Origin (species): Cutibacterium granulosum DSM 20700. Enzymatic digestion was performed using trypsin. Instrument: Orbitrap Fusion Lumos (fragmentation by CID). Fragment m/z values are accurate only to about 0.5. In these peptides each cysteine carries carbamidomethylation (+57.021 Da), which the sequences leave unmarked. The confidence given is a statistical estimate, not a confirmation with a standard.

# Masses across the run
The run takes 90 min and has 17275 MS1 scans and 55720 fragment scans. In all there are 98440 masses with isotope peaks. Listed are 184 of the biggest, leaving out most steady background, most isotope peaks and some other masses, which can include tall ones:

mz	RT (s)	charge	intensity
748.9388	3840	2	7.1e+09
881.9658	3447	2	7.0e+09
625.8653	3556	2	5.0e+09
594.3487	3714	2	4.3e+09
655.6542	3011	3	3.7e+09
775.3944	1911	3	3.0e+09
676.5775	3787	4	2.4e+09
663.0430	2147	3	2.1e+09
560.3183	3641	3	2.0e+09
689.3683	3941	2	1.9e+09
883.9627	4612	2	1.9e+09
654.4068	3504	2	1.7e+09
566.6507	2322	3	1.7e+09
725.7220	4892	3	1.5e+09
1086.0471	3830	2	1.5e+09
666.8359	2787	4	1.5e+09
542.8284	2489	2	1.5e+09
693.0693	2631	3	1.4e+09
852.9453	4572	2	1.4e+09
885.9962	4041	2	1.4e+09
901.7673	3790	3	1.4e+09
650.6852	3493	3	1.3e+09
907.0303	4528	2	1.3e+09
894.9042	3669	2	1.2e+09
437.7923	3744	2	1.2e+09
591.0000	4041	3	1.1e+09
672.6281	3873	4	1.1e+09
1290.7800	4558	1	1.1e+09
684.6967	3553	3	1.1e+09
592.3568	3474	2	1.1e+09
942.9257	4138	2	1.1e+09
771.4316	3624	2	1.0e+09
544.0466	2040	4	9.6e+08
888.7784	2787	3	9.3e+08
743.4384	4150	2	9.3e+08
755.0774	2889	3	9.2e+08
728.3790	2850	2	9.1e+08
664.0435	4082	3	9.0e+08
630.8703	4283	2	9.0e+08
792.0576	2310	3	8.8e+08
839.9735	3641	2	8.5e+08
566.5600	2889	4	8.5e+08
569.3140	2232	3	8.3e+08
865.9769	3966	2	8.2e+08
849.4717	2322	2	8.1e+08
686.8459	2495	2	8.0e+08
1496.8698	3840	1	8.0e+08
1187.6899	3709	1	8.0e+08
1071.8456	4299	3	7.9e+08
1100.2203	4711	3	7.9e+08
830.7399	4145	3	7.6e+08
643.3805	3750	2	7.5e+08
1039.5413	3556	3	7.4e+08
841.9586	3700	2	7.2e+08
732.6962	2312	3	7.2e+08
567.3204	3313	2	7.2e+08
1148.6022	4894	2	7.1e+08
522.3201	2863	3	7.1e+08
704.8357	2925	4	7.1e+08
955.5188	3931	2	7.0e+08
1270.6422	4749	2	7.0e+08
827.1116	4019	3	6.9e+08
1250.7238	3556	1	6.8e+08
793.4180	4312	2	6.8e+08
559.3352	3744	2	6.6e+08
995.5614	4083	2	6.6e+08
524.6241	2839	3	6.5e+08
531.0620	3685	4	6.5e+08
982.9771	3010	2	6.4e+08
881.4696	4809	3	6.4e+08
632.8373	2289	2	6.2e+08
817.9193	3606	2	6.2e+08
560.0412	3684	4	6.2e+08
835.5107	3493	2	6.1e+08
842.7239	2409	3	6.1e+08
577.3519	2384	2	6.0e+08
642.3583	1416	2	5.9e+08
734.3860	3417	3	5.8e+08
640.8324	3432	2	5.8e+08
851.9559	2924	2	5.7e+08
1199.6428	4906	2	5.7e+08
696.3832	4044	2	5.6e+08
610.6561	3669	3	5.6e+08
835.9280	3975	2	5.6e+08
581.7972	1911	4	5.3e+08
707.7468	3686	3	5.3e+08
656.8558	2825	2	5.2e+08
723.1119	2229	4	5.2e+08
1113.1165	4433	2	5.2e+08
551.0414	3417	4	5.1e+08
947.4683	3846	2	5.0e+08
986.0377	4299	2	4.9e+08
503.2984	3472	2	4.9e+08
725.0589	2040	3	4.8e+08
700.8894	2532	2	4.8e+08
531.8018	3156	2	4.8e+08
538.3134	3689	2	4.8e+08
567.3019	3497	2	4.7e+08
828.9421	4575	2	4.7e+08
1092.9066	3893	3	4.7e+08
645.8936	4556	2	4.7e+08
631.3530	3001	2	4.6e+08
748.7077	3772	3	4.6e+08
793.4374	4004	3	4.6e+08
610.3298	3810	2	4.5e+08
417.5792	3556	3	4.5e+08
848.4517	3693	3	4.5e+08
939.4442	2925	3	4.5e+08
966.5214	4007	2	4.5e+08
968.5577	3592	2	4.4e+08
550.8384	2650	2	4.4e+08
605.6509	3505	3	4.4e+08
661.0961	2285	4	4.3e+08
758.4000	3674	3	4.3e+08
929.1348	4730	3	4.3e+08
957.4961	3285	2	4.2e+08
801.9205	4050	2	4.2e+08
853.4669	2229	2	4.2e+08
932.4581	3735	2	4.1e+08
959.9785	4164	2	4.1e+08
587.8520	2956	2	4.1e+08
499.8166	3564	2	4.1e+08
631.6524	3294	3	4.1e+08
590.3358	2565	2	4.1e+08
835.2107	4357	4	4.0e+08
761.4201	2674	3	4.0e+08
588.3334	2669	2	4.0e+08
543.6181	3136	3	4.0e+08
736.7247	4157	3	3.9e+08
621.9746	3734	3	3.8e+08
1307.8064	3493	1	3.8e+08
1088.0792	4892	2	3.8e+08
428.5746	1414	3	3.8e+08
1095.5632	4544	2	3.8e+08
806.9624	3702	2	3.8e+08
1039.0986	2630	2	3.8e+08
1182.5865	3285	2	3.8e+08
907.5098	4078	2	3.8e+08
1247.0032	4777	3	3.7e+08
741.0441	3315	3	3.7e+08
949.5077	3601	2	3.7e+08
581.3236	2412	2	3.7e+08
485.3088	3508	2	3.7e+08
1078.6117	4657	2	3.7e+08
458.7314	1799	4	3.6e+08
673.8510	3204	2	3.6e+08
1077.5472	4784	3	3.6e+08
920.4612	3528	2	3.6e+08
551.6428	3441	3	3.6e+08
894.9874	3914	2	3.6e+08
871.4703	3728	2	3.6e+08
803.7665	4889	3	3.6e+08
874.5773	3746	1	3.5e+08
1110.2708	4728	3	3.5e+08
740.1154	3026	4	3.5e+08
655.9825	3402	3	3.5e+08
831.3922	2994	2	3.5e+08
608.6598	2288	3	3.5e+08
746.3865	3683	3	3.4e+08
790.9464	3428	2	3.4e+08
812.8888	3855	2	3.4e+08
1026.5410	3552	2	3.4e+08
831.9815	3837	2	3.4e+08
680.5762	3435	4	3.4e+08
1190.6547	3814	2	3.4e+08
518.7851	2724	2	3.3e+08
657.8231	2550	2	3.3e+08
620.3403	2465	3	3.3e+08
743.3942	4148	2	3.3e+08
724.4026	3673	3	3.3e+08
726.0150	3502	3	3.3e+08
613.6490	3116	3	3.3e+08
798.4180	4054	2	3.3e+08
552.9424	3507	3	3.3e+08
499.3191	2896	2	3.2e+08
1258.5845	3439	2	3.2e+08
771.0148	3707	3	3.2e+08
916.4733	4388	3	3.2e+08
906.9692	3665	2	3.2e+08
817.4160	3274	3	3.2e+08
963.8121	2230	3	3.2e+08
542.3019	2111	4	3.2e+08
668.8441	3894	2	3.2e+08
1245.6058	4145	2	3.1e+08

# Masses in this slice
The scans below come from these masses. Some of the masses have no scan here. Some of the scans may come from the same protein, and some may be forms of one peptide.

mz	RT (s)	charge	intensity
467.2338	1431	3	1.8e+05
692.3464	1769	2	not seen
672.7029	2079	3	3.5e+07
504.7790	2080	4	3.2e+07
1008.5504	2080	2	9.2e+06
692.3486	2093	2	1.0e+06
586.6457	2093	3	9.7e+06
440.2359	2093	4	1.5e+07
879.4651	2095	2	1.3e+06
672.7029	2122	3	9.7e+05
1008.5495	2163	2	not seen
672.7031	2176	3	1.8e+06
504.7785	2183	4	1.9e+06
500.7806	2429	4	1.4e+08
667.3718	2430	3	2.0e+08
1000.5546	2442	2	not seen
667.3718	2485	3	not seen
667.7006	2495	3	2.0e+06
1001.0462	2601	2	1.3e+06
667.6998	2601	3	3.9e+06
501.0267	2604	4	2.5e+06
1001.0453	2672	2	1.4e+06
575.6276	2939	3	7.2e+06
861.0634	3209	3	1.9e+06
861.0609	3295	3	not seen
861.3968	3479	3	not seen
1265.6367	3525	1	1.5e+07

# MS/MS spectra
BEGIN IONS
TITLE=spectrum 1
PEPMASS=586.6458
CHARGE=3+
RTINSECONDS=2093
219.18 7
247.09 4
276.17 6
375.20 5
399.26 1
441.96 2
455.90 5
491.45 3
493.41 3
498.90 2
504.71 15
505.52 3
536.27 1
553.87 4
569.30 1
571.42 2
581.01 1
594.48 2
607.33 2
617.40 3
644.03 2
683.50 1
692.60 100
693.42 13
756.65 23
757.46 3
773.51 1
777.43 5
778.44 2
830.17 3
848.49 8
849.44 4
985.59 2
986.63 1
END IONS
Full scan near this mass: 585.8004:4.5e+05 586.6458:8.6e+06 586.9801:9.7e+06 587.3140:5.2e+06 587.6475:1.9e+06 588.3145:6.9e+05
Shortlist:
  VFKPVMAHACLESIR, 0.99
Source protein: Fumarate hydratase class II (fumC, A0A9X5LTD8)
Ion assignments: 219.18 a2, 247.09 b2, 491.45 b9 2+, 493.41 y8 2+, 504.71 y13 3+, 553.87 y14 3+, 594.48 y10 2+, 617.40 y5, 692.60 y12 2+ or b12 2+, 756.65 y13 2+, 773.51 b7, 777.43 y6, 778.44 y6 isotope, 830.17 y14 2+, 848.49 y7, 849.44 y7 isotope, 985.59 y8, 986.63 y8 isotope

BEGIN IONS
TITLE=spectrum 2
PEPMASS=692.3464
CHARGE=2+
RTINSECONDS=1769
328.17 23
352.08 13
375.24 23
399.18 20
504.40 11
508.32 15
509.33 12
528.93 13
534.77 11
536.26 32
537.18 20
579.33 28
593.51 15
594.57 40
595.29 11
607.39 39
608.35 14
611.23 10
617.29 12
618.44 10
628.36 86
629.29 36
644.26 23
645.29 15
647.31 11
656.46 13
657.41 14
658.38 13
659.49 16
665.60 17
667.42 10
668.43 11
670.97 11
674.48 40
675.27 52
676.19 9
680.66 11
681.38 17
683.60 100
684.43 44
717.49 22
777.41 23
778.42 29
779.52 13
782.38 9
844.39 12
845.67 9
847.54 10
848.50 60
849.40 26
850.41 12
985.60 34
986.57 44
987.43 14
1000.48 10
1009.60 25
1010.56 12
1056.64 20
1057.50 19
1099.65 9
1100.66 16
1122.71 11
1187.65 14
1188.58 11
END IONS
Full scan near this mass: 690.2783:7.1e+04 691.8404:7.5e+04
Against scan 1, this peptide measures about 374.24 Da lighter. Shared peaks include that scan's y5, y6, y7, y8 and y10 2+. Moved by the same mass: that scan's b7 to 399.18 (b4 here).
Shortlist:
  PVMAHACLESIR, 0.99
Source protein: Fumarate hydratase class II (fumC, A0A9X5LTD8)
Ion assignments: 328.17 b3, 375.24 y3, 399.18 b4, 504.40 y4, 508.32 a5, 528.93 y9 2+, 536.26 b5, 594.57 y10 2+, 607.39 b6, 608.35 b6 isotope, 617.29 y5, 683.60 prec-H2O 2+, 777.41 y6, 848.50 y7, 849.40 y7 isotope, 985.60 y8, 1009.60 b9, 1010.56 b9 isotope, 1056.64 y9, 1187.65 y10, 1188.58 y10 isotope

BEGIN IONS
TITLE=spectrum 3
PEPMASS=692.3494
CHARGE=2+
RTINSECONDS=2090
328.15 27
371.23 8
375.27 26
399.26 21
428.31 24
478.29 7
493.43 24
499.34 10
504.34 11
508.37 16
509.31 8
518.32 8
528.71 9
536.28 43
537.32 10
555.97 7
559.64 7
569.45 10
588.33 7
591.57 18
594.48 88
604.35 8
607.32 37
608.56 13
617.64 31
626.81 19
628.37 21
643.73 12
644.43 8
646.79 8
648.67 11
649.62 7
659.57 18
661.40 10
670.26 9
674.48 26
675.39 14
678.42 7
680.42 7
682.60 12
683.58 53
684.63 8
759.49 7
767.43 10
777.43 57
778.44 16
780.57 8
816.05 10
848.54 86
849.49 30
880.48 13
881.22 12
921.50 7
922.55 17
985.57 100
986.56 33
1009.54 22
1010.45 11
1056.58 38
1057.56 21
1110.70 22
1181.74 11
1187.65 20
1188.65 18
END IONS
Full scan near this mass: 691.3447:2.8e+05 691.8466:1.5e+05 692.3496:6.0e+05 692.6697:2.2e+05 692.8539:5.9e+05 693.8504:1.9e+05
Same precursor as scan 2, but 5 min later. Recurring here: that scan's y3, y4, y6, y7, y8, y9, y10 and y10 2+.
Shortlist:
  PVMAHACLESIR, 0.99
Source protein: Fumarate hydratase class II (fumC, A0A9X5LTD8)
Ion assignments: 328.15 b3, 371.23 a4, 375.27 y3, 399.26 b4, 493.43 y8 2+, 504.34 y4, 508.37 a5, 518.32 b5-H2O, 536.28 b5, 537.32 b5 isotope, 594.48 y10 2+, 607.32 b6, 683.58 prec-H2O 2+, 759.49 y6-H2O, 767.43 b7, 777.43 y6, 778.44 y6 isotope, 848.54 y7, 849.49 y7 isotope, 880.48 b8, 985.57 y8, 986.56 y8 isotope, 1009.54 b9, 1010.45 b9 isotope, 1056.58 y9, 1057.56 y9 isotope, 1187.65 y10, 1188.65 y10 isotope

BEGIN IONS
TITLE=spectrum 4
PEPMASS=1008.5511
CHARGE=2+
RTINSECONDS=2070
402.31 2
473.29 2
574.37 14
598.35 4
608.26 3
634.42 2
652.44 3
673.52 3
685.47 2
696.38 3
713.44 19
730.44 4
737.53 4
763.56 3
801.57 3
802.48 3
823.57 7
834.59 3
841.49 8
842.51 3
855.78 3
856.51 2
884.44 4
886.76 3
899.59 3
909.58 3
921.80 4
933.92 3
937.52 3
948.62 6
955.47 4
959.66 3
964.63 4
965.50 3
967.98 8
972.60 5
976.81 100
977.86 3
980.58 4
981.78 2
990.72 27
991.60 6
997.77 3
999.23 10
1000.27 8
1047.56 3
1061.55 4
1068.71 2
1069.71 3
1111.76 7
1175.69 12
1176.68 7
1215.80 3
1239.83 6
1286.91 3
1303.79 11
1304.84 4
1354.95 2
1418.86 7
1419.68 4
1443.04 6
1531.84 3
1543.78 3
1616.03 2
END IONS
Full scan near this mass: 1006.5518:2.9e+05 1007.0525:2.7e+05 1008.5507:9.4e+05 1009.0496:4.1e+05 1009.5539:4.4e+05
Shortlist:
  IKENLDKNLM(ox)QVTALNR, 0.99
Source protein: Fumarate hydratase class II (fumC, A0A9X5LTD8)
Ion assignments: 402.31 y3, 473.29 y4, 574.37 y5, 598.35 b5, 652.44 y11 2+, 673.52 y6, 685.47 a6, 696.38 b6-NH3, 713.44 b6, 801.57 y7, 841.49 b7, 842.51 b7 isotope, 937.52 b8-H2O, 948.62 y8, 955.47 b8, 999.23 prec-H2O 2+, 1061.55 y9, 1068.71 b9, 1175.69 y10, 1176.68 y10 isotope, 1215.80 b10, 1303.79 y11, 1304.84 y11 isotope, 1418.86 y12, 1419.68 y12 isotope, 1531.84 y13, 1543.78 b13

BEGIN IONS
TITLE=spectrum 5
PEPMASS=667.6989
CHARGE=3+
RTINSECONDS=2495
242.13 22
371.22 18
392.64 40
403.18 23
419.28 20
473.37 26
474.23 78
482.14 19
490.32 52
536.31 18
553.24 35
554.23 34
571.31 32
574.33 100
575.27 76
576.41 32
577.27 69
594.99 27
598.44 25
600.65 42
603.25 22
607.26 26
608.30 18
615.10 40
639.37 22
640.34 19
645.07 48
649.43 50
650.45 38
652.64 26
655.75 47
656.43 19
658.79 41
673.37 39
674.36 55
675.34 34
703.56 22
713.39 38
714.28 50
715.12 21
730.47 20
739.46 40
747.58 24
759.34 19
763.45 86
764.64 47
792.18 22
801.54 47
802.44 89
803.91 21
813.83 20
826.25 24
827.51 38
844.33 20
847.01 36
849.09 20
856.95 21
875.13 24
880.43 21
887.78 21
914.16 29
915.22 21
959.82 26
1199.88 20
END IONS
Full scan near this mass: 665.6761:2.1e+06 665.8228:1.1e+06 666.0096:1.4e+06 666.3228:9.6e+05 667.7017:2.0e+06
Shortlist:
  IKENLDKN(deam)LMQVTALNR, 0.45
  IKENLDKNLMQVTALN(deam)R, 0.25
  IKENLDKNLMQ(deam)VTALNR, 0.20
Source protein: Fumarate hydratase class II (fumC, A0A9X5LTD8)
Ion assignments for the first candidate: 242.13 b2, 371.22 b3, 473.37 y4, 574.33 y5, 598.44 b5, 600.65 b10 2+, 645.07 y11 2+, 673.37 y6, 713.39 b6, 714.28 b12 2+, 759.34 y13 2+, 801.54 y7, 856.95 b15 2+, 880.43 y15 2+, 914.16 b16 2+

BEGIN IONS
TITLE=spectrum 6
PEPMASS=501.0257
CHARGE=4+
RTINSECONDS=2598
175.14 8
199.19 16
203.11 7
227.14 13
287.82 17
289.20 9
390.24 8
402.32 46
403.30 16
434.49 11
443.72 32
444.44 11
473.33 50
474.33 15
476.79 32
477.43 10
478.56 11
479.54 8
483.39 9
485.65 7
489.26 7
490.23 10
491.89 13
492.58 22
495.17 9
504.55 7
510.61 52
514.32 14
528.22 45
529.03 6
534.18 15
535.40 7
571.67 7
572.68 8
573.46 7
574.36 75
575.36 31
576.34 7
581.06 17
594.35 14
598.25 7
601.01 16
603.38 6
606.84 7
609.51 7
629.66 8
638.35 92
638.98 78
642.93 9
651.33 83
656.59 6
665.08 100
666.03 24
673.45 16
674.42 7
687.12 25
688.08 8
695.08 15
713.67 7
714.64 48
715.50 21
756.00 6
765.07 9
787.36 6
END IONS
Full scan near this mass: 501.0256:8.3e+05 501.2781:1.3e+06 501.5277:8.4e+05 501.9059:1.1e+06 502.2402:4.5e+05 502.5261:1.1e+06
Relative to scan 4, this peptide measures about 15.01 Da lighter. Shared peaks include that scan's b5, y3, y4, y5 and y6.
Shortlist:
  IKENLDKN(deam)LMQVTALNR, 0.85
  IKEN(deam)LDKNLMQVTALNR, 0.05
Source protein: Fumarate hydratase class II (fumC, A0A9X5LTD8)
Ion assignments for the first candidate: 175.14 y1, 287.82 y5 2+, 289.20 y2, 402.32 y3, 403.30 y3 isotope, 443.72 b11 3+, 473.33 y4, 474.33 y4 isotope, 476.79 b12 3+, 510.61 b13 3+, 534.18 b14 3+, 574.36 y5, 575.36 y5 isotope, 581.06 y10 2+, 598.25 b5, 601.01 b10 2+, 665.08 b11 2+, 673.45 y6, 674.42 y6 isotope, 714.64 b12 2+, 765.07 b13 2+

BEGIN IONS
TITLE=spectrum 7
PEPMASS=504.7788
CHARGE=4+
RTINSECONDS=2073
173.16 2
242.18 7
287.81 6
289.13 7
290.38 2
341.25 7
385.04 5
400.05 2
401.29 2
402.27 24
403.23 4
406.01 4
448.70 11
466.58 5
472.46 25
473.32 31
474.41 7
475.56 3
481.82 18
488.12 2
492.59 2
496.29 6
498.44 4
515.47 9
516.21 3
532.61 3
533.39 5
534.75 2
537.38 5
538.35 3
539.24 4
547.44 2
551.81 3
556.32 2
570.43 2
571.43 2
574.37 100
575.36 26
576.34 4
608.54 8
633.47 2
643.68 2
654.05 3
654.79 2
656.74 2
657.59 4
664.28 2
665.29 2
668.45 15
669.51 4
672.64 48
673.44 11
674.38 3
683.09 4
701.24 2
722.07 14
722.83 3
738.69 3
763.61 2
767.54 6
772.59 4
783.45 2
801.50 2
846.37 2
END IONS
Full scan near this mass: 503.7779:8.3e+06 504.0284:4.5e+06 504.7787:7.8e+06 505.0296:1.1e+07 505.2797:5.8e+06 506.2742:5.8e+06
The same neutral mass as scan 4, at another charge and at about the same time. The peaks in common include that scan's y3, y4, y5, y6 and y7.
Shortlist:
  IKENLDKNLM(ox)QVTALNR, 0.99
Source protein: Fumarate hydratase class II (fumC, A0A9X5LTD8)
Ion assignments: 242.18 b2, 289.13 y2, 402.27 y3, 403.23 y3 isotope, 448.70 b11 3+, 473.32 y4, 474.41 y4 isotope, 481.82 b12 3+, 515.47 b13 3+, 556.32 y5-H2O, 574.37 y5, 575.36 y5 isotope, 672.64 b11 2+, 673.44 y6, 674.38 y6 isotope, 722.07 b12 2+, 783.45 y7-H2O, 801.50 y7

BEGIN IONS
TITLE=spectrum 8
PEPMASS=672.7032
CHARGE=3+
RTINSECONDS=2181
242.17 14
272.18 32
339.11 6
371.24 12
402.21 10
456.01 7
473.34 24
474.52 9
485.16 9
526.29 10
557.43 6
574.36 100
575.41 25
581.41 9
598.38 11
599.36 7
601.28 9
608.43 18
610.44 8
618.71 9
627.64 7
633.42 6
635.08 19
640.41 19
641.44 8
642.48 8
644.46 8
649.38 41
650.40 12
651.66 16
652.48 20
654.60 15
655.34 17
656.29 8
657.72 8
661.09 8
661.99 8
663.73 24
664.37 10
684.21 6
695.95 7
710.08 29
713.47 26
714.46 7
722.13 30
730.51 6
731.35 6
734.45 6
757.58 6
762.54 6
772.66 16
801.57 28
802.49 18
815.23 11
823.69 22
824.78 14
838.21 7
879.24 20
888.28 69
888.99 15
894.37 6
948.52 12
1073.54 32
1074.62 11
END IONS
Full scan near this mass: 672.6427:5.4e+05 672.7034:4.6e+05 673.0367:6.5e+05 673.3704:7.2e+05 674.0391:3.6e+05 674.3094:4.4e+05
Same neutral mass as scan 4, in a different charge state, but 2 min later. Recurring here: that scan's b5, b6, y3, y4, y5, y7, y8 and y11 2+.
Shortlist:
  IKENLDKNLM(ox)QVTALNR, 0.99
Source protein: Fumarate hydratase class II (fumC, A0A9X5LTD8)
Ion assignments: 242.17 b2, 272.18 y2-NH3, 371.24 b3, 402.21 y3, 473.34 y4, 474.52 y4 isotope, 557.43 y5-NH3, 574.36 y5, 575.41 y5 isotope, 581.41 b5-NH3, 598.38 b5, 608.43 b10 2+, 652.48 y11 2+, 710.08 y12 2+, 713.47 b6, 714.46 b6 isotope, 722.13 b12 2+, 757.58 y13-H2O 2+, 772.66 b13 2+, 801.57 y7, 802.49 y7 isotope, 823.69 y14 2+, 888.28 y15 2+, 948.52 y8

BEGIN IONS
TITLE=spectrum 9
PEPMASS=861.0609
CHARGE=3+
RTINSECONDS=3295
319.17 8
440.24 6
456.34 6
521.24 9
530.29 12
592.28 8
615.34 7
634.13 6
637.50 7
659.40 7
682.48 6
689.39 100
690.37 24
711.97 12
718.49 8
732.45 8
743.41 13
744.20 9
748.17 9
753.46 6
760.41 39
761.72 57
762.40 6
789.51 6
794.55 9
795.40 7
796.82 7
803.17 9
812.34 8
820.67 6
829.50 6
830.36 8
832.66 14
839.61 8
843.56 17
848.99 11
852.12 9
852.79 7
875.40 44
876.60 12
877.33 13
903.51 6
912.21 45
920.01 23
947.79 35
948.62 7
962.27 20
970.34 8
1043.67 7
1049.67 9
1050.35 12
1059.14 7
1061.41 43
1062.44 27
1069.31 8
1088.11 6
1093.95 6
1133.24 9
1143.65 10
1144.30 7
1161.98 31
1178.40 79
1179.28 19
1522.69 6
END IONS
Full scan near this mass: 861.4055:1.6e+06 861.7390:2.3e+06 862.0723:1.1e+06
Shortlist:
  LIADACVSFDEHCAYGIEPNTAK, 0.90
Source protein: Fumarate hydratase class II (fumC, A0A9X5LTD8)
Ion assignments: 319.17 y3, 456.34 a5, 530.29 y5, 659.40 y6, 743.41 b7, 803.17 y14 2+, 812.34 b8-H2O or y8-NH3, 829.50 y8, 830.36 b8, 877.33 b15 2+, 920.01 y16 2+, 962.27 b17 2+, 1049.67 y18 2+, 1178.40 y21 2+

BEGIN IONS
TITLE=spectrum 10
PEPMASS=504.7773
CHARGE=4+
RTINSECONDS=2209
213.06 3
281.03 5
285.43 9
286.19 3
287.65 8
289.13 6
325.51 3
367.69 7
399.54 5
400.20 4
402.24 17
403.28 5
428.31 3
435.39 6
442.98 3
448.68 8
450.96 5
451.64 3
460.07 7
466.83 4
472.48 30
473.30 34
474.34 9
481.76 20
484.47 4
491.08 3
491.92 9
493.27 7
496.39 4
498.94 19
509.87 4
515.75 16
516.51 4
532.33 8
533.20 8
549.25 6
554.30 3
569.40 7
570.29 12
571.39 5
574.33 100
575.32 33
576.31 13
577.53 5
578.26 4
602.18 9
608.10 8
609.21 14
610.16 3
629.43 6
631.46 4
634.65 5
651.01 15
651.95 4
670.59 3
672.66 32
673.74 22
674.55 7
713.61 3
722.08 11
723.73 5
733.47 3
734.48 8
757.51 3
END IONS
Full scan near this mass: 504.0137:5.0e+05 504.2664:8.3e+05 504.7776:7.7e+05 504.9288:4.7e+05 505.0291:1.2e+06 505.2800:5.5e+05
Same precursor as scan 7, but 2 min later. Shared peaks include scan 7's b11 2+, b11 3+, b12 2+, b12 3+, y2, y3, y4 and y5.
Shortlist:
  IKENLDKNLM(ox)QVTALNR, 0.99
Source protein: Fumarate hydratase class II (fumC, A0A9X5LTD8)
Ion assignments: 289.13 y2, 402.24 y3, 403.28 y3 isotope, 448.68 b11 3+, 473.30 y4, 474.34 y4 isotope, 481.76 b12 3+, 574.33 y5, 575.32 y5 isotope, 672.66 b11 2+, 722.08 b12 2+

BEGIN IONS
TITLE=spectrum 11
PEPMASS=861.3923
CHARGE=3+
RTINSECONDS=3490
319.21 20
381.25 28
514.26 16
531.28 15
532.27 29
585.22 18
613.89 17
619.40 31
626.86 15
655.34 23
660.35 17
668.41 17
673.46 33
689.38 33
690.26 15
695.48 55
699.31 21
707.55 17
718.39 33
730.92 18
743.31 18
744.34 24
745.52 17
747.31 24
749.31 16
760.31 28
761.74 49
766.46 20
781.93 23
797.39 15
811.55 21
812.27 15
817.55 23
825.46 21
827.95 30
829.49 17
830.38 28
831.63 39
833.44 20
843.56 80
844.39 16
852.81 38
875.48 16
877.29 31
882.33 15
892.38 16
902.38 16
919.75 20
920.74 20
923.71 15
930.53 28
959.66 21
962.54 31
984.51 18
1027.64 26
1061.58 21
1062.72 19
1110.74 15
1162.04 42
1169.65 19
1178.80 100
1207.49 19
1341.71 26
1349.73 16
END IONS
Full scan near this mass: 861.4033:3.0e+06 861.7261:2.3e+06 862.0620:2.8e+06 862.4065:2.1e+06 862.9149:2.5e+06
Shortlist:
  LIADACVSFDEHCAYGIEPN(deam)TAK, 0.45
Source protein: Fumarate hydratase class II (fumC, A0A9X5LTD8), if the peptide is right
Ion assignments: 319.21 y3, 514.26 y5-NH3, 531.28 y5, 660.35 y6, 743.31 b7, 760.31 b13 2+, 830.38 y8 or b8, 877.29 y15 2+ or b15 2+, 920.74 y16 2+, 1178.80 y21 2+

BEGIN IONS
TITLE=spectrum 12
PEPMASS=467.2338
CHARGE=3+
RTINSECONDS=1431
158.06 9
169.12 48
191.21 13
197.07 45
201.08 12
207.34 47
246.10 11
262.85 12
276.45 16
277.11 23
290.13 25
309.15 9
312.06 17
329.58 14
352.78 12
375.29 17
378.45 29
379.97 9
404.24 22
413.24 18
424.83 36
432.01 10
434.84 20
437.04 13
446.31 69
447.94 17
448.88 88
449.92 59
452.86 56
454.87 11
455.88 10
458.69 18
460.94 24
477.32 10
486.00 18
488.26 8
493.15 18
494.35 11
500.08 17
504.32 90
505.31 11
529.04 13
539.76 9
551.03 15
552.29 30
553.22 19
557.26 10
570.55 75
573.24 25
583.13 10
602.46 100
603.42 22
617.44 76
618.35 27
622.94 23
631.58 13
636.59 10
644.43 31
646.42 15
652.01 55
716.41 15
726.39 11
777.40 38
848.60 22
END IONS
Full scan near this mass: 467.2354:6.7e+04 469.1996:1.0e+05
Relative to scan 3, this peptide measures about 16.00 Da heavier. Recurring here: scan 3's y3, y4, y6 and y7. Moved by the same mass, divided by the ion's charge: scan 3's b5 to 552.29, y10 2+ to 602.46.
Shortlist:
  PVM(ox)AHACLESIR, 0.99
Source protein: Fumarate hydratase class II (fumC, A0A9X5LTD8)
Ion assignments: 169.12 a2, 197.07 b2, 375.29 y3, 424.83 y7 2+, 448.88 b8 2+, 504.32 y4, 505.31 y4 isotope, 529.04 y9 2+, 552.29 b5, 602.46 y10 2+, 617.44 y5, 618.35 y5 isotope, 652.01 y11 2+, 777.40 y6, 848.60 y7

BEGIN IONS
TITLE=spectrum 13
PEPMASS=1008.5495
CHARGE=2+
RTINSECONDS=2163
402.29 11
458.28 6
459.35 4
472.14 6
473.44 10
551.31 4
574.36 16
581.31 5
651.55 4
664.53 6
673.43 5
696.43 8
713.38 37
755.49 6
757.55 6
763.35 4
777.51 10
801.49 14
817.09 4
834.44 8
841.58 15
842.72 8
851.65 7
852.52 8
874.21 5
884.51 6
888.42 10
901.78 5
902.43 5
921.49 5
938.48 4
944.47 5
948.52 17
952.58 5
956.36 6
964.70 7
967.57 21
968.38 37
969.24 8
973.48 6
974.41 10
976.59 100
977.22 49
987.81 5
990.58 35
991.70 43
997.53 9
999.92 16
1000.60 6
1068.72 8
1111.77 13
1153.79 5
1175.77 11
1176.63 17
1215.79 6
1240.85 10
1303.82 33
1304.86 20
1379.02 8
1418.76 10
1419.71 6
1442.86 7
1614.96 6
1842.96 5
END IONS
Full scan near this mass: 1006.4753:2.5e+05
The same neutral mass as scan 7, at another charge, but 2 min later. The peaks in common include that scan's y3, y4, y5, y6 and y7.
Shortlist:
  IKENLDKNLM(ox)QVTALNR, 0.99
Source protein: Fumarate hydratase class II (fumC, A0A9X5LTD8)
Ion assignments: 402.29 y3, 473.44 y4, 574.36 y5, 581.31 b5-NH3, 673.43 y6, 696.43 b6-NH3, 713.38 b6, 757.55 y13-H2O 2+, 801.49 y7, 841.58 b7, 842.72 b7 isotope, 888.42 y15 2+, 921.49 b16 2+, 938.48 b8-NH3, 948.52 y8, 1068.72 b9, 1175.77 y10, 1215.79 b10, 1303.82 y11, 1304.86 y11 isotope, 1418.76 y12, 1419.71 y12 isotope, 1442.86 b12, 1614.96 b14

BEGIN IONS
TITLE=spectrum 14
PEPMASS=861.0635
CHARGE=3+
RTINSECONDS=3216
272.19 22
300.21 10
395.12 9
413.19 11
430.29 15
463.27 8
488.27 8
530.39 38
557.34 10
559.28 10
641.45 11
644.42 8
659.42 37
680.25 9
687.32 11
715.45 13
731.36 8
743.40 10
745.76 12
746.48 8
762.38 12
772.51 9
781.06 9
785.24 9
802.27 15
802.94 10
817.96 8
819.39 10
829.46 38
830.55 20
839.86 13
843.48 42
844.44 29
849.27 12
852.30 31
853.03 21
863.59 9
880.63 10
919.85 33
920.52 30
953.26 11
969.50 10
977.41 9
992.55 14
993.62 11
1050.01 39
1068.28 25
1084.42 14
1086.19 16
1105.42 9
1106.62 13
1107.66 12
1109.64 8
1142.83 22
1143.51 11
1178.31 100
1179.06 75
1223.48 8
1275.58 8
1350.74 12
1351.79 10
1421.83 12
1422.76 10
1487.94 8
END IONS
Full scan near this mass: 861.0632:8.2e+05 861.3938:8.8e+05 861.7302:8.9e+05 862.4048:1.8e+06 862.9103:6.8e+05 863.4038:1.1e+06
The same precursor as scan 9. The peaks in common include that scan's b7, y5, y6, y8, y14 2+, y16 2+ and y21 2+.
Shortlist:
  LIADACVSFDEHCAYGIEPNTAK, 0.99
Source protein: Fumarate hydratase class II (fumC, A0A9X5LTD8)
Ion assignments: 413.19 b4, 530.39 y5, 644.42 b6, 659.42 y6, 715.45 a7, 743.40 b7, 745.76 y13 2+, 762.38 y20 3+, 772.51 y7, 802.94 y14 2+, 829.46 y8, 919.85 y16 2+, 969.50 y17 2+, 977.41 b9, 992.55 y9, 993.62 y9 isotope, 1142.83 y20 2+, 1178.31 y21 2+, 1223.48 y11

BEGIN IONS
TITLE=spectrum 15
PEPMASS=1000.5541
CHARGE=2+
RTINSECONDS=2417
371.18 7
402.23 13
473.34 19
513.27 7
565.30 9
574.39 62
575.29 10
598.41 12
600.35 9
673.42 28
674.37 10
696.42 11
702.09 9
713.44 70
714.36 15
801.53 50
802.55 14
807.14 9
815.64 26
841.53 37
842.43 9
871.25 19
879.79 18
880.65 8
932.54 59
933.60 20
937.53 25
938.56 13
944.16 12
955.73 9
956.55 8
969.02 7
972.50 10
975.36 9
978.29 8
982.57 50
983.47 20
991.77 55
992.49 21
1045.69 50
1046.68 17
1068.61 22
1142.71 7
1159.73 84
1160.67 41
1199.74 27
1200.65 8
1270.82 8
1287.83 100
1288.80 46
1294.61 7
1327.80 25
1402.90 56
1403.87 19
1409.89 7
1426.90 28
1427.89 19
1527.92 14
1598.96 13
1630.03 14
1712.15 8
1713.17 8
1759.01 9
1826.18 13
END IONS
Relative to scan 6, this peptide measures about 0.98 Da lighter. Shared peaks include that scan's b5, y3, y4, y5 and y6.
Shortlist:
  IKENLDKNLMQVTALNR, 0.99
Source protein: Fumarate hydratase class II (fumC, A0A9X5LTD8)
Ion assignments: 371.18 b3, 402.23 y3, 473.34 y4, 574.39 y5, 575.29 y5 isotope, 598.41 b5, 600.35 b10 2+, 673.42 y6, 674.37 y6 isotope, 696.42 b6-NH3, 702.09 y12 2+, 713.44 b6, 714.36 b6 isotope, 801.53 y7, 802.55 y7 isotope, 815.64 y14 2+, 841.53 b7, 842.43 b7 isotope, 871.25 y15-H2O 2+, 932.54 y8, 933.60 y8 isotope, 937.53 b8-H2O, 944.16 y16 2+, 955.73 b8, 991.77 prec-H2O 2+, 1045.69 y9, 1046.68 y9 isotope, 1068.61 b9, 1142.71 y10-NH3, 1159.73 y10, 1160.67 y10 isotope, 1199.74 b10, 1200.65 b10 isotope, 1270.82 y11-NH3, 1287.83 y11, 1288.80 y11 isotope, 1327.80 b11, 1402.90 y12, 1403.87 y12 isotope, 1409.89 b12-NH3, 1426.90 b12, 1427.89 b12 isotope, 1527.92 b13, 1598.96 b14, 1630.03 y14, 1712.15 b15, 1713.17 b15 isotope, 1759.01 y15, 1826.18 b16

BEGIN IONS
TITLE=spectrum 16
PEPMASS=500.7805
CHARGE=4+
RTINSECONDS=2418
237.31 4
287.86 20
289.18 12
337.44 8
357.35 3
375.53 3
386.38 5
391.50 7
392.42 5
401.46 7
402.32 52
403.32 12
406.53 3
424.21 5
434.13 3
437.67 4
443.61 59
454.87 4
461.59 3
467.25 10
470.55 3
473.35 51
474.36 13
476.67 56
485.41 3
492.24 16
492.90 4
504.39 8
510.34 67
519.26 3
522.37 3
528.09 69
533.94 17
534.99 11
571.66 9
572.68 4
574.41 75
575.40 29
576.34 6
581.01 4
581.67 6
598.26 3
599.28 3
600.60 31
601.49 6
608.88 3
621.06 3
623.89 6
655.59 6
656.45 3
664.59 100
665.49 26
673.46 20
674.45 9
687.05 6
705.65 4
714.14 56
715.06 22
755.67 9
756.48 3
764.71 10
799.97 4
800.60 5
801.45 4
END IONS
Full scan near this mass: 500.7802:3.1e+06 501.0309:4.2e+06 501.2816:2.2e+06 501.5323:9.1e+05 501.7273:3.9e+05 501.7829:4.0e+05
The same neutral mass as scan 15, at another charge and at about the same time. Recurring here: scan 15's b10 2+, y3, y4, y5 and y6.
Shortlist:
  IKENLDKNLMQVTALNR, 0.99
Source protein: Fumarate hydratase class II (fumC, A0A9X5LTD8)
Ion assignments: 287.86 y5 2+, 289.18 y2, 402.32 y3, 403.32 y3 isotope, 443.61 b11 3+, 473.35 y4, 474.36 y4 isotope, 476.67 b12 3+, 485.41 b4, 510.34 b13 3+, 533.94 b14 3+, 571.66 b15 3+ or y10-H2O 2+, 574.41 y5, 575.40 y5 isotope, 600.60 b10 2+, 664.59 b11 2+, 673.46 y6, 674.45 y6 isotope, 714.14 b12 2+, 755.67 b13-H2O 2+, 764.71 b13 2+, 799.97 b14 2+

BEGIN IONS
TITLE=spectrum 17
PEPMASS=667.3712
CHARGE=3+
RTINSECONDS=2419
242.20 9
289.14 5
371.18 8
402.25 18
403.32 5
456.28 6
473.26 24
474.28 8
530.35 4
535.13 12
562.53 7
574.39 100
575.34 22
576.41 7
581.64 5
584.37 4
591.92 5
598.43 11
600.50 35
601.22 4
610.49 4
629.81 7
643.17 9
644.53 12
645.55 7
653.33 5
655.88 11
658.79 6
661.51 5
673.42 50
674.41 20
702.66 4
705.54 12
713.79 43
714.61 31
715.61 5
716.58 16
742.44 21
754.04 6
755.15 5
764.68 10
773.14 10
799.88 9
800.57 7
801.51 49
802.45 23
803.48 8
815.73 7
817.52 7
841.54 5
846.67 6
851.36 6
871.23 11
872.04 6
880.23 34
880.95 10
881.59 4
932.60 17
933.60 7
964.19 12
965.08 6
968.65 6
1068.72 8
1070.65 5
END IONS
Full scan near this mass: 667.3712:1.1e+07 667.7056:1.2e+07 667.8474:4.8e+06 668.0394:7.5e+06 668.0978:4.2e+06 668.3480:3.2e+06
The same neutral mass as scan 16, at another charge and at about the same time. Shared peaks include scan 16's b12 2+, b13 2+, b14 2+, y2, y3, y4, y5 and y6.
Shortlist:
  IKENLDKNLMQVTALNR, 0.99
Source protein: Fumarate hydratase class II (fumC, A0A9X5LTD8)
Ion assignments: 242.20 b2, 289.14 y2, 371.18 b3, 402.25 y3, 403.32 y3 isotope, 456.28 y4-NH3, 473.26 y4, 474.28 y4 isotope, 535.13 b9 2+, 574.39 y5, 575.34 y5 isotope, 598.43 b5, 600.50 b10 2+, 644.53 y11 2+, 673.42 y6, 674.41 y6 isotope, 713.79 b12 2+, 764.68 b13 2+, 799.88 b14 2+, 801.51 y7, 802.45 y7 isotope, 815.73 y14 2+, 841.54 b7, 871.23 y15-H2O 2+, 880.23 y15 2+, 932.60 y8, 933.60 y8 isotope, 1068.72 b9

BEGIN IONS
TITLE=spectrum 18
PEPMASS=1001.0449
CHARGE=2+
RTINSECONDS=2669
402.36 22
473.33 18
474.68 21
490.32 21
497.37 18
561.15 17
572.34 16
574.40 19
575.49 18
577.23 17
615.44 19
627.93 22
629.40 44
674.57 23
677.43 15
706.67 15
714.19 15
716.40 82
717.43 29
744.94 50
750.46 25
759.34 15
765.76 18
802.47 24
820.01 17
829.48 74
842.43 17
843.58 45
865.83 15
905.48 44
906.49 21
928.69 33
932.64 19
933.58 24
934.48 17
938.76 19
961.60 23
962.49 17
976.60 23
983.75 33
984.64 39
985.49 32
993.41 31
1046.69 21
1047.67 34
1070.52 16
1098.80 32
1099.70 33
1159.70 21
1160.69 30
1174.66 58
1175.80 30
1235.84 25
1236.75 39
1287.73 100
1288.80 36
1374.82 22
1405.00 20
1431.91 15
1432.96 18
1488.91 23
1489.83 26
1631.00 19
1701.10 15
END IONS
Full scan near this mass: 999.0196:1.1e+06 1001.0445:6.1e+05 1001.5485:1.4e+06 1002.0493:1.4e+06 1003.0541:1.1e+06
Shortlist:
  IKENLDKNLMQ(deam)VTALNR, 0.20
  IKENLDKNLMQVTALN(deam)R, 0.10
Source protein: Fumarate hydratase class II (fumC, A0A9X5LTD8), if the peptide is right
Ion assignments for the first candidate: 402.36 y3, 473.33 y4, 574.40 y5, 802.47 y7, 933.58 y8, 934.48 y8 isotope, 1046.69 y9, 1160.69 y10, 1288.80 y11, 1631.00 y14

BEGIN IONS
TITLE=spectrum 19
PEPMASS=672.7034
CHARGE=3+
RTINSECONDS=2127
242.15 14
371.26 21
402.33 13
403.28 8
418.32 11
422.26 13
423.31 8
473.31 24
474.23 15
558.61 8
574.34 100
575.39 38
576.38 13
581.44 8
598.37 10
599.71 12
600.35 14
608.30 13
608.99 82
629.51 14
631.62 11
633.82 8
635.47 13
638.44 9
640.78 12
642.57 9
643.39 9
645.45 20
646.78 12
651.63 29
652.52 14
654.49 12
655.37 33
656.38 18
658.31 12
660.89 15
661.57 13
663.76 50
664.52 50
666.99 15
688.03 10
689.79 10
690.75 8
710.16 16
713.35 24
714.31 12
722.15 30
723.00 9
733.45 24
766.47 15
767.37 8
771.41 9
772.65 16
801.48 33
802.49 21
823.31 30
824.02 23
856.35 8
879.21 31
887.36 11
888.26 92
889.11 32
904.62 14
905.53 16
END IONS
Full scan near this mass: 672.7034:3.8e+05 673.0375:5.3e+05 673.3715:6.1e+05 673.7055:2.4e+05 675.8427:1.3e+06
The same precursor as scan 8. The peaks in common include that scan's b13 2+, y3, y4, y5, y7, y12 2+, y14 2+ and y15 2+.
Shortlist:
  IKENLDKNLM(ox)QVTALNR, 0.99
Source protein: Fumarate hydratase class II (fumC, A0A9X5LTD8)
Ion assignments: 242.15 b2, 371.26 b3, 402.33 y3, 473.31 y4, 574.34 y5, 575.39 y5 isotope, 598.37 b5, 608.30 b10 2+, 655.37 y6-H2O, 666.99 prec-H2O 3+, 710.16 y12 2+, 722.15 b12 2+, 766.47 y13 2+, 772.65 b13 2+, 801.48 y7, 802.49 y7 isotope, 823.31 y14 2+, 888.26 y15 2+

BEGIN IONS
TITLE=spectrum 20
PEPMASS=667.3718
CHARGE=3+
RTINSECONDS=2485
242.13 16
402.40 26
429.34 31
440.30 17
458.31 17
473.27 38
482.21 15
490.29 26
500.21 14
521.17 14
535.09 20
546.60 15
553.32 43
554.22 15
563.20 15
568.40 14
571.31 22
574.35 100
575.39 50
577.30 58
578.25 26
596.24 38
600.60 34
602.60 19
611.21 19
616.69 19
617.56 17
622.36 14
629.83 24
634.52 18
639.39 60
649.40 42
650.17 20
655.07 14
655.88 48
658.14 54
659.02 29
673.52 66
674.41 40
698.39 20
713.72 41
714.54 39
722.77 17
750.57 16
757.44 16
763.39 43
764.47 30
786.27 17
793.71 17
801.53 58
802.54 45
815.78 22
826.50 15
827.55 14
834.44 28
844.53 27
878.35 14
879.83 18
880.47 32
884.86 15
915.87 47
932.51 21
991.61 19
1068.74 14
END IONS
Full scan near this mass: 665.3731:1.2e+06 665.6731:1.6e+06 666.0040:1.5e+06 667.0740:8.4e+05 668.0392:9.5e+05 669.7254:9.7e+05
Same neutral mass as scan 15, in a different charge state. The peaks in common include scan 15's b10 2+, y3, y4, y5, y6, y7, y8 and y14 2+.
Shortlist:
  IKENLDKNLMQVTALNR, 0.99
Source protein: Fumarate hydratase class II (fumC, A0A9X5LTD8)
Ion assignments: 242.13 b2, 402.40 y3, 473.27 y4, 535.09 b9 2+, 574.35 y5, 575.39 y5 isotope, 600.60 b10 2+, 673.52 y6, 713.72 b12 2+ or b6, 801.53 y7, 815.78 y14 2+, 932.51 y8, 1068.74 b9

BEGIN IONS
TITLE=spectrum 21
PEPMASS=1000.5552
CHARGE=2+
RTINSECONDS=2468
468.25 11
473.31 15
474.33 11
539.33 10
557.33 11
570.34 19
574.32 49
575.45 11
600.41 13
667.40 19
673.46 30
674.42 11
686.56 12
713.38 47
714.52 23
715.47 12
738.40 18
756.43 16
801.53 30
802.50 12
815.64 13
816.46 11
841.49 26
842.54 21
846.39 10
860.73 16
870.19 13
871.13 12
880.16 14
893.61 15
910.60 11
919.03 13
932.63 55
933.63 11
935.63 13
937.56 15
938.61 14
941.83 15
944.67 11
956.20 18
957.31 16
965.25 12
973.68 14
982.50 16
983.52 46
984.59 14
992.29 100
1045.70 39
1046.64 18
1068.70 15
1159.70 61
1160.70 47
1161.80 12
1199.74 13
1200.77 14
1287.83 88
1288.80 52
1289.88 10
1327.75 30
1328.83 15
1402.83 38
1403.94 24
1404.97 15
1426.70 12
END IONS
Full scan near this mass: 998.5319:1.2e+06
Same precursor as scan 15. Shared peaks include that scan's y6, y7, y8, y9, y10, y11, y12 and y14 2+.
Shortlist:
  IKENLDKNLMQVTALNR, 0.99
Source protein: Fumarate hydratase class II (fumC, A0A9X5LTD8)
Ion assignments: 468.25 b4-NH3, 473.31 y4, 557.33 y5-NH3, 570.34 a5, 574.32 y5, 575.45 y5 isotope, 673.46 y6, 674.42 y6 isotope, 713.38 b6, 714.52 b6 isotope, 801.53 y7, 802.50 y7 isotope, 815.64 y14 2+, 841.49 b7, 880.16 y15 2+, 932.63 y8, 933.63 y8 isotope, 937.56 b8-H2O, 1045.70 y9, 1046.64 y9 isotope, 1068.70 b9, 1159.70 y10, 1160.70 y10 isotope, 1199.74 b10, 1287.83 y11, 1288.80 y11 isotope, 1327.75 b11, 1328.83 b11 isotope, 1402.83 y12, 1403.94 y12 isotope, 1426.70 b12

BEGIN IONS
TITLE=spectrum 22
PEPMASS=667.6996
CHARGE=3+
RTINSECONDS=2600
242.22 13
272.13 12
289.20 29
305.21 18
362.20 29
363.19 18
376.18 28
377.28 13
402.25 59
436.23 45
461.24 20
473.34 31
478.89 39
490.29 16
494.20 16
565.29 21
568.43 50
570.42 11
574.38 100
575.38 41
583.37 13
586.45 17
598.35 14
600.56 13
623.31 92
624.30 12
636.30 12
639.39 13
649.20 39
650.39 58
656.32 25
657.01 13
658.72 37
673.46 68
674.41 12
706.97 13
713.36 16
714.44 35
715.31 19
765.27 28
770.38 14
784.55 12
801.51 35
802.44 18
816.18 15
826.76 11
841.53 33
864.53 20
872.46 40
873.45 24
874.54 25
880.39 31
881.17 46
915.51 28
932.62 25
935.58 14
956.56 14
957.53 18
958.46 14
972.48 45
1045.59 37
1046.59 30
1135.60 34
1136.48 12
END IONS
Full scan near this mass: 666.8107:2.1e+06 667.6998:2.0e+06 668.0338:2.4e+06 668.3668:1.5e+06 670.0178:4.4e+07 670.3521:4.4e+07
Same neutral mass as scan 6, at another charge and at about the same time. Recurring here: that scan's b5, b12 2+, b13 2+, y2, y3, y4, y5 and y6.
Shortlist:
  IKENLDKN(deam)LMQVTALNR, 0.98
Source protein: Fumarate hydratase class II (fumC, A0A9X5LTD8)
Ion assignments: 242.22 b2, 272.13 y2-NH3, 289.20 y2, 402.25 y3, 473.34 y4, 478.89 b8 2+, 570.42 a5, 574.38 y5, 575.38 y5 isotope, 598.35 b5, 673.46 y6, 674.41 y6 isotope, 713.36 b6, 714.44 b12 2+, 765.27 b13 2+, 801.51 y7, 802.44 y7 isotope, 816.18 y14 2+, 841.53 b7, 880.39 y15 2+, 915.51 y8-NH3, 932.62 y8, 935.58 y16-H2O 2+, 956.56 b8, 1045.59 y9, 1046.59 y9 isotope

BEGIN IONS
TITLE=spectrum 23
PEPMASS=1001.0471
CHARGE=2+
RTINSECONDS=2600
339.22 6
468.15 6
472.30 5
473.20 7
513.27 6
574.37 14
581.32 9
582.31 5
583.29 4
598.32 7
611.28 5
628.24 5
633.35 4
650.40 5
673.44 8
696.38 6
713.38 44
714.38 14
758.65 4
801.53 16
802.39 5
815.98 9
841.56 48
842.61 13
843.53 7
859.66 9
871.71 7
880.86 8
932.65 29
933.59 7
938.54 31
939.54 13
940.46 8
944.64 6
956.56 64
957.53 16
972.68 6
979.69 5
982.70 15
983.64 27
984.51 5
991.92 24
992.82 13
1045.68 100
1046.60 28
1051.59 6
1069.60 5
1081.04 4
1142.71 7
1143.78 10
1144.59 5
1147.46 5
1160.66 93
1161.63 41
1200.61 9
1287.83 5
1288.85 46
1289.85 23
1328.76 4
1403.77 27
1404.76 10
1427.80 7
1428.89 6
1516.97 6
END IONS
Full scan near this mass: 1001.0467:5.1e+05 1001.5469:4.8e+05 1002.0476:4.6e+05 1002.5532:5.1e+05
Same neutral mass as scan 22, in a different charge state and at about the same time. The peaks in common include that scan's b8, y4, y5, y6, y7, y8, y9 and y14 2+.
Shortlist:
  IKENLDKN(deam)LMQVTALNR, 0.99
Source protein: Fumarate hydratase class II (fumC, A0A9X5LTD8)
Ion assignments: 473.20 y4, 574.37 y5, 598.32 b5, 673.44 y6, 696.38 b6-NH3, 713.38 b6, 714.38 b6 isotope, 801.53 y7, 802.39 y7 isotope, 815.98 y14 2+, 841.56 b7, 842.61 b7 isotope, 932.65 y8, 933.59 y8 isotope, 938.54 b8-H2O, 944.64 y16 2+, 956.56 b8, 957.53 b8 isotope, 991.92 prec-H2O 2+, 1045.68 y9, 1046.60 y9 isotope, 1051.59 b9-H2O, 1069.60 b9, 1142.71 y10-H2O, 1160.66 y10, 1161.63 y10 isotope, 1200.61 b10, 1288.85 y11, 1289.85 y11 isotope, 1328.76 b11, 1403.77 y12, 1404.76 y12 isotope, 1427.80 b12, 1428.89 b12 isotope, 1516.97 y13

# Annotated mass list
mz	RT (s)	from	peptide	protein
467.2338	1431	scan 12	PVM(ox)AHACLESIR	fumC
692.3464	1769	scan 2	PVMAHACLESIR	fumC
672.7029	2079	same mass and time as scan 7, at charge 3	IKENLDKNLM(ox)QVTALNR	fumC
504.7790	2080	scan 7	IKENLDKNLM(ox)QVTALNR	fumC
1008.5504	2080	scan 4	IKENLDKNLM(ox)QVTALNR	fumC
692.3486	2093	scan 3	PVMAHACLESIR	fumC
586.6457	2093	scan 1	VFKPVMAHACLESIR	fumC
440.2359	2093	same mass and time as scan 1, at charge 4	VFKPVMAHACLESIR	fumC
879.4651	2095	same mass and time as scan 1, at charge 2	VFKPVMAHACLESIR	fumC
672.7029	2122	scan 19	IKENLDKNLM(ox)QVTALNR	fumC
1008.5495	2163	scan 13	IKENLDKNLM(ox)QVTALNR	fumC
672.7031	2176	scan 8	IKENLDKNLM(ox)QVTALNR	fumC
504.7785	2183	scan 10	IKENLDKNLM(ox)QVTALNR	fumC
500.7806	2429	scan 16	IKENLDKNLMQVTALNR	fumC
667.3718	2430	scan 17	IKENLDKNLMQVTALNR	fumC
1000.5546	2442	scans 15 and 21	IKENLDKNLMQVTALNR	fumC
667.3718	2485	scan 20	IKENLDKNLMQVTALNR	fumC
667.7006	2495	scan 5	IKENLDKN(deam)LMQVTALNR (site uncertain)	fumC
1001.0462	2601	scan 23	IKENLDKN(deam)LMQVTALNR	fumC
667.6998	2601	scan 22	IKENLDKN(deam)LMQVTALNR	fumC
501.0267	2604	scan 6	IKENLDKN(deam)LMQVTALNR (site uncertain)	fumC
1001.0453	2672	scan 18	IKENLDKNLMQ(deam)VTALNR (only a guess)	fumC, if the peptide is right
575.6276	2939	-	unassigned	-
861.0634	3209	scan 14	LIADACVSFDEHCAYGIEPNTAK	fumC
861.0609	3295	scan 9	LIADACVSFDEHCAYGIEPNTAK	fumC
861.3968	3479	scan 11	LIADACVSFDEHCAYGIEPN(deam)TAK (only a guess)	fumC, if the peptide is right
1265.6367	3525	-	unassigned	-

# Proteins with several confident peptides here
- Scans 1, 2, 3, 4, 5, 6, 7, 8, 9, 10, 12, 13, 14, 15, 16, 17, 19, 20, 21, 22 and 23: 4 peptides of Fumarate hydratase class II (fumC, A0A9X5LTD8). These scans cover residues 362-416 of its 469 residues. Scans 11 and 18 may belong here too.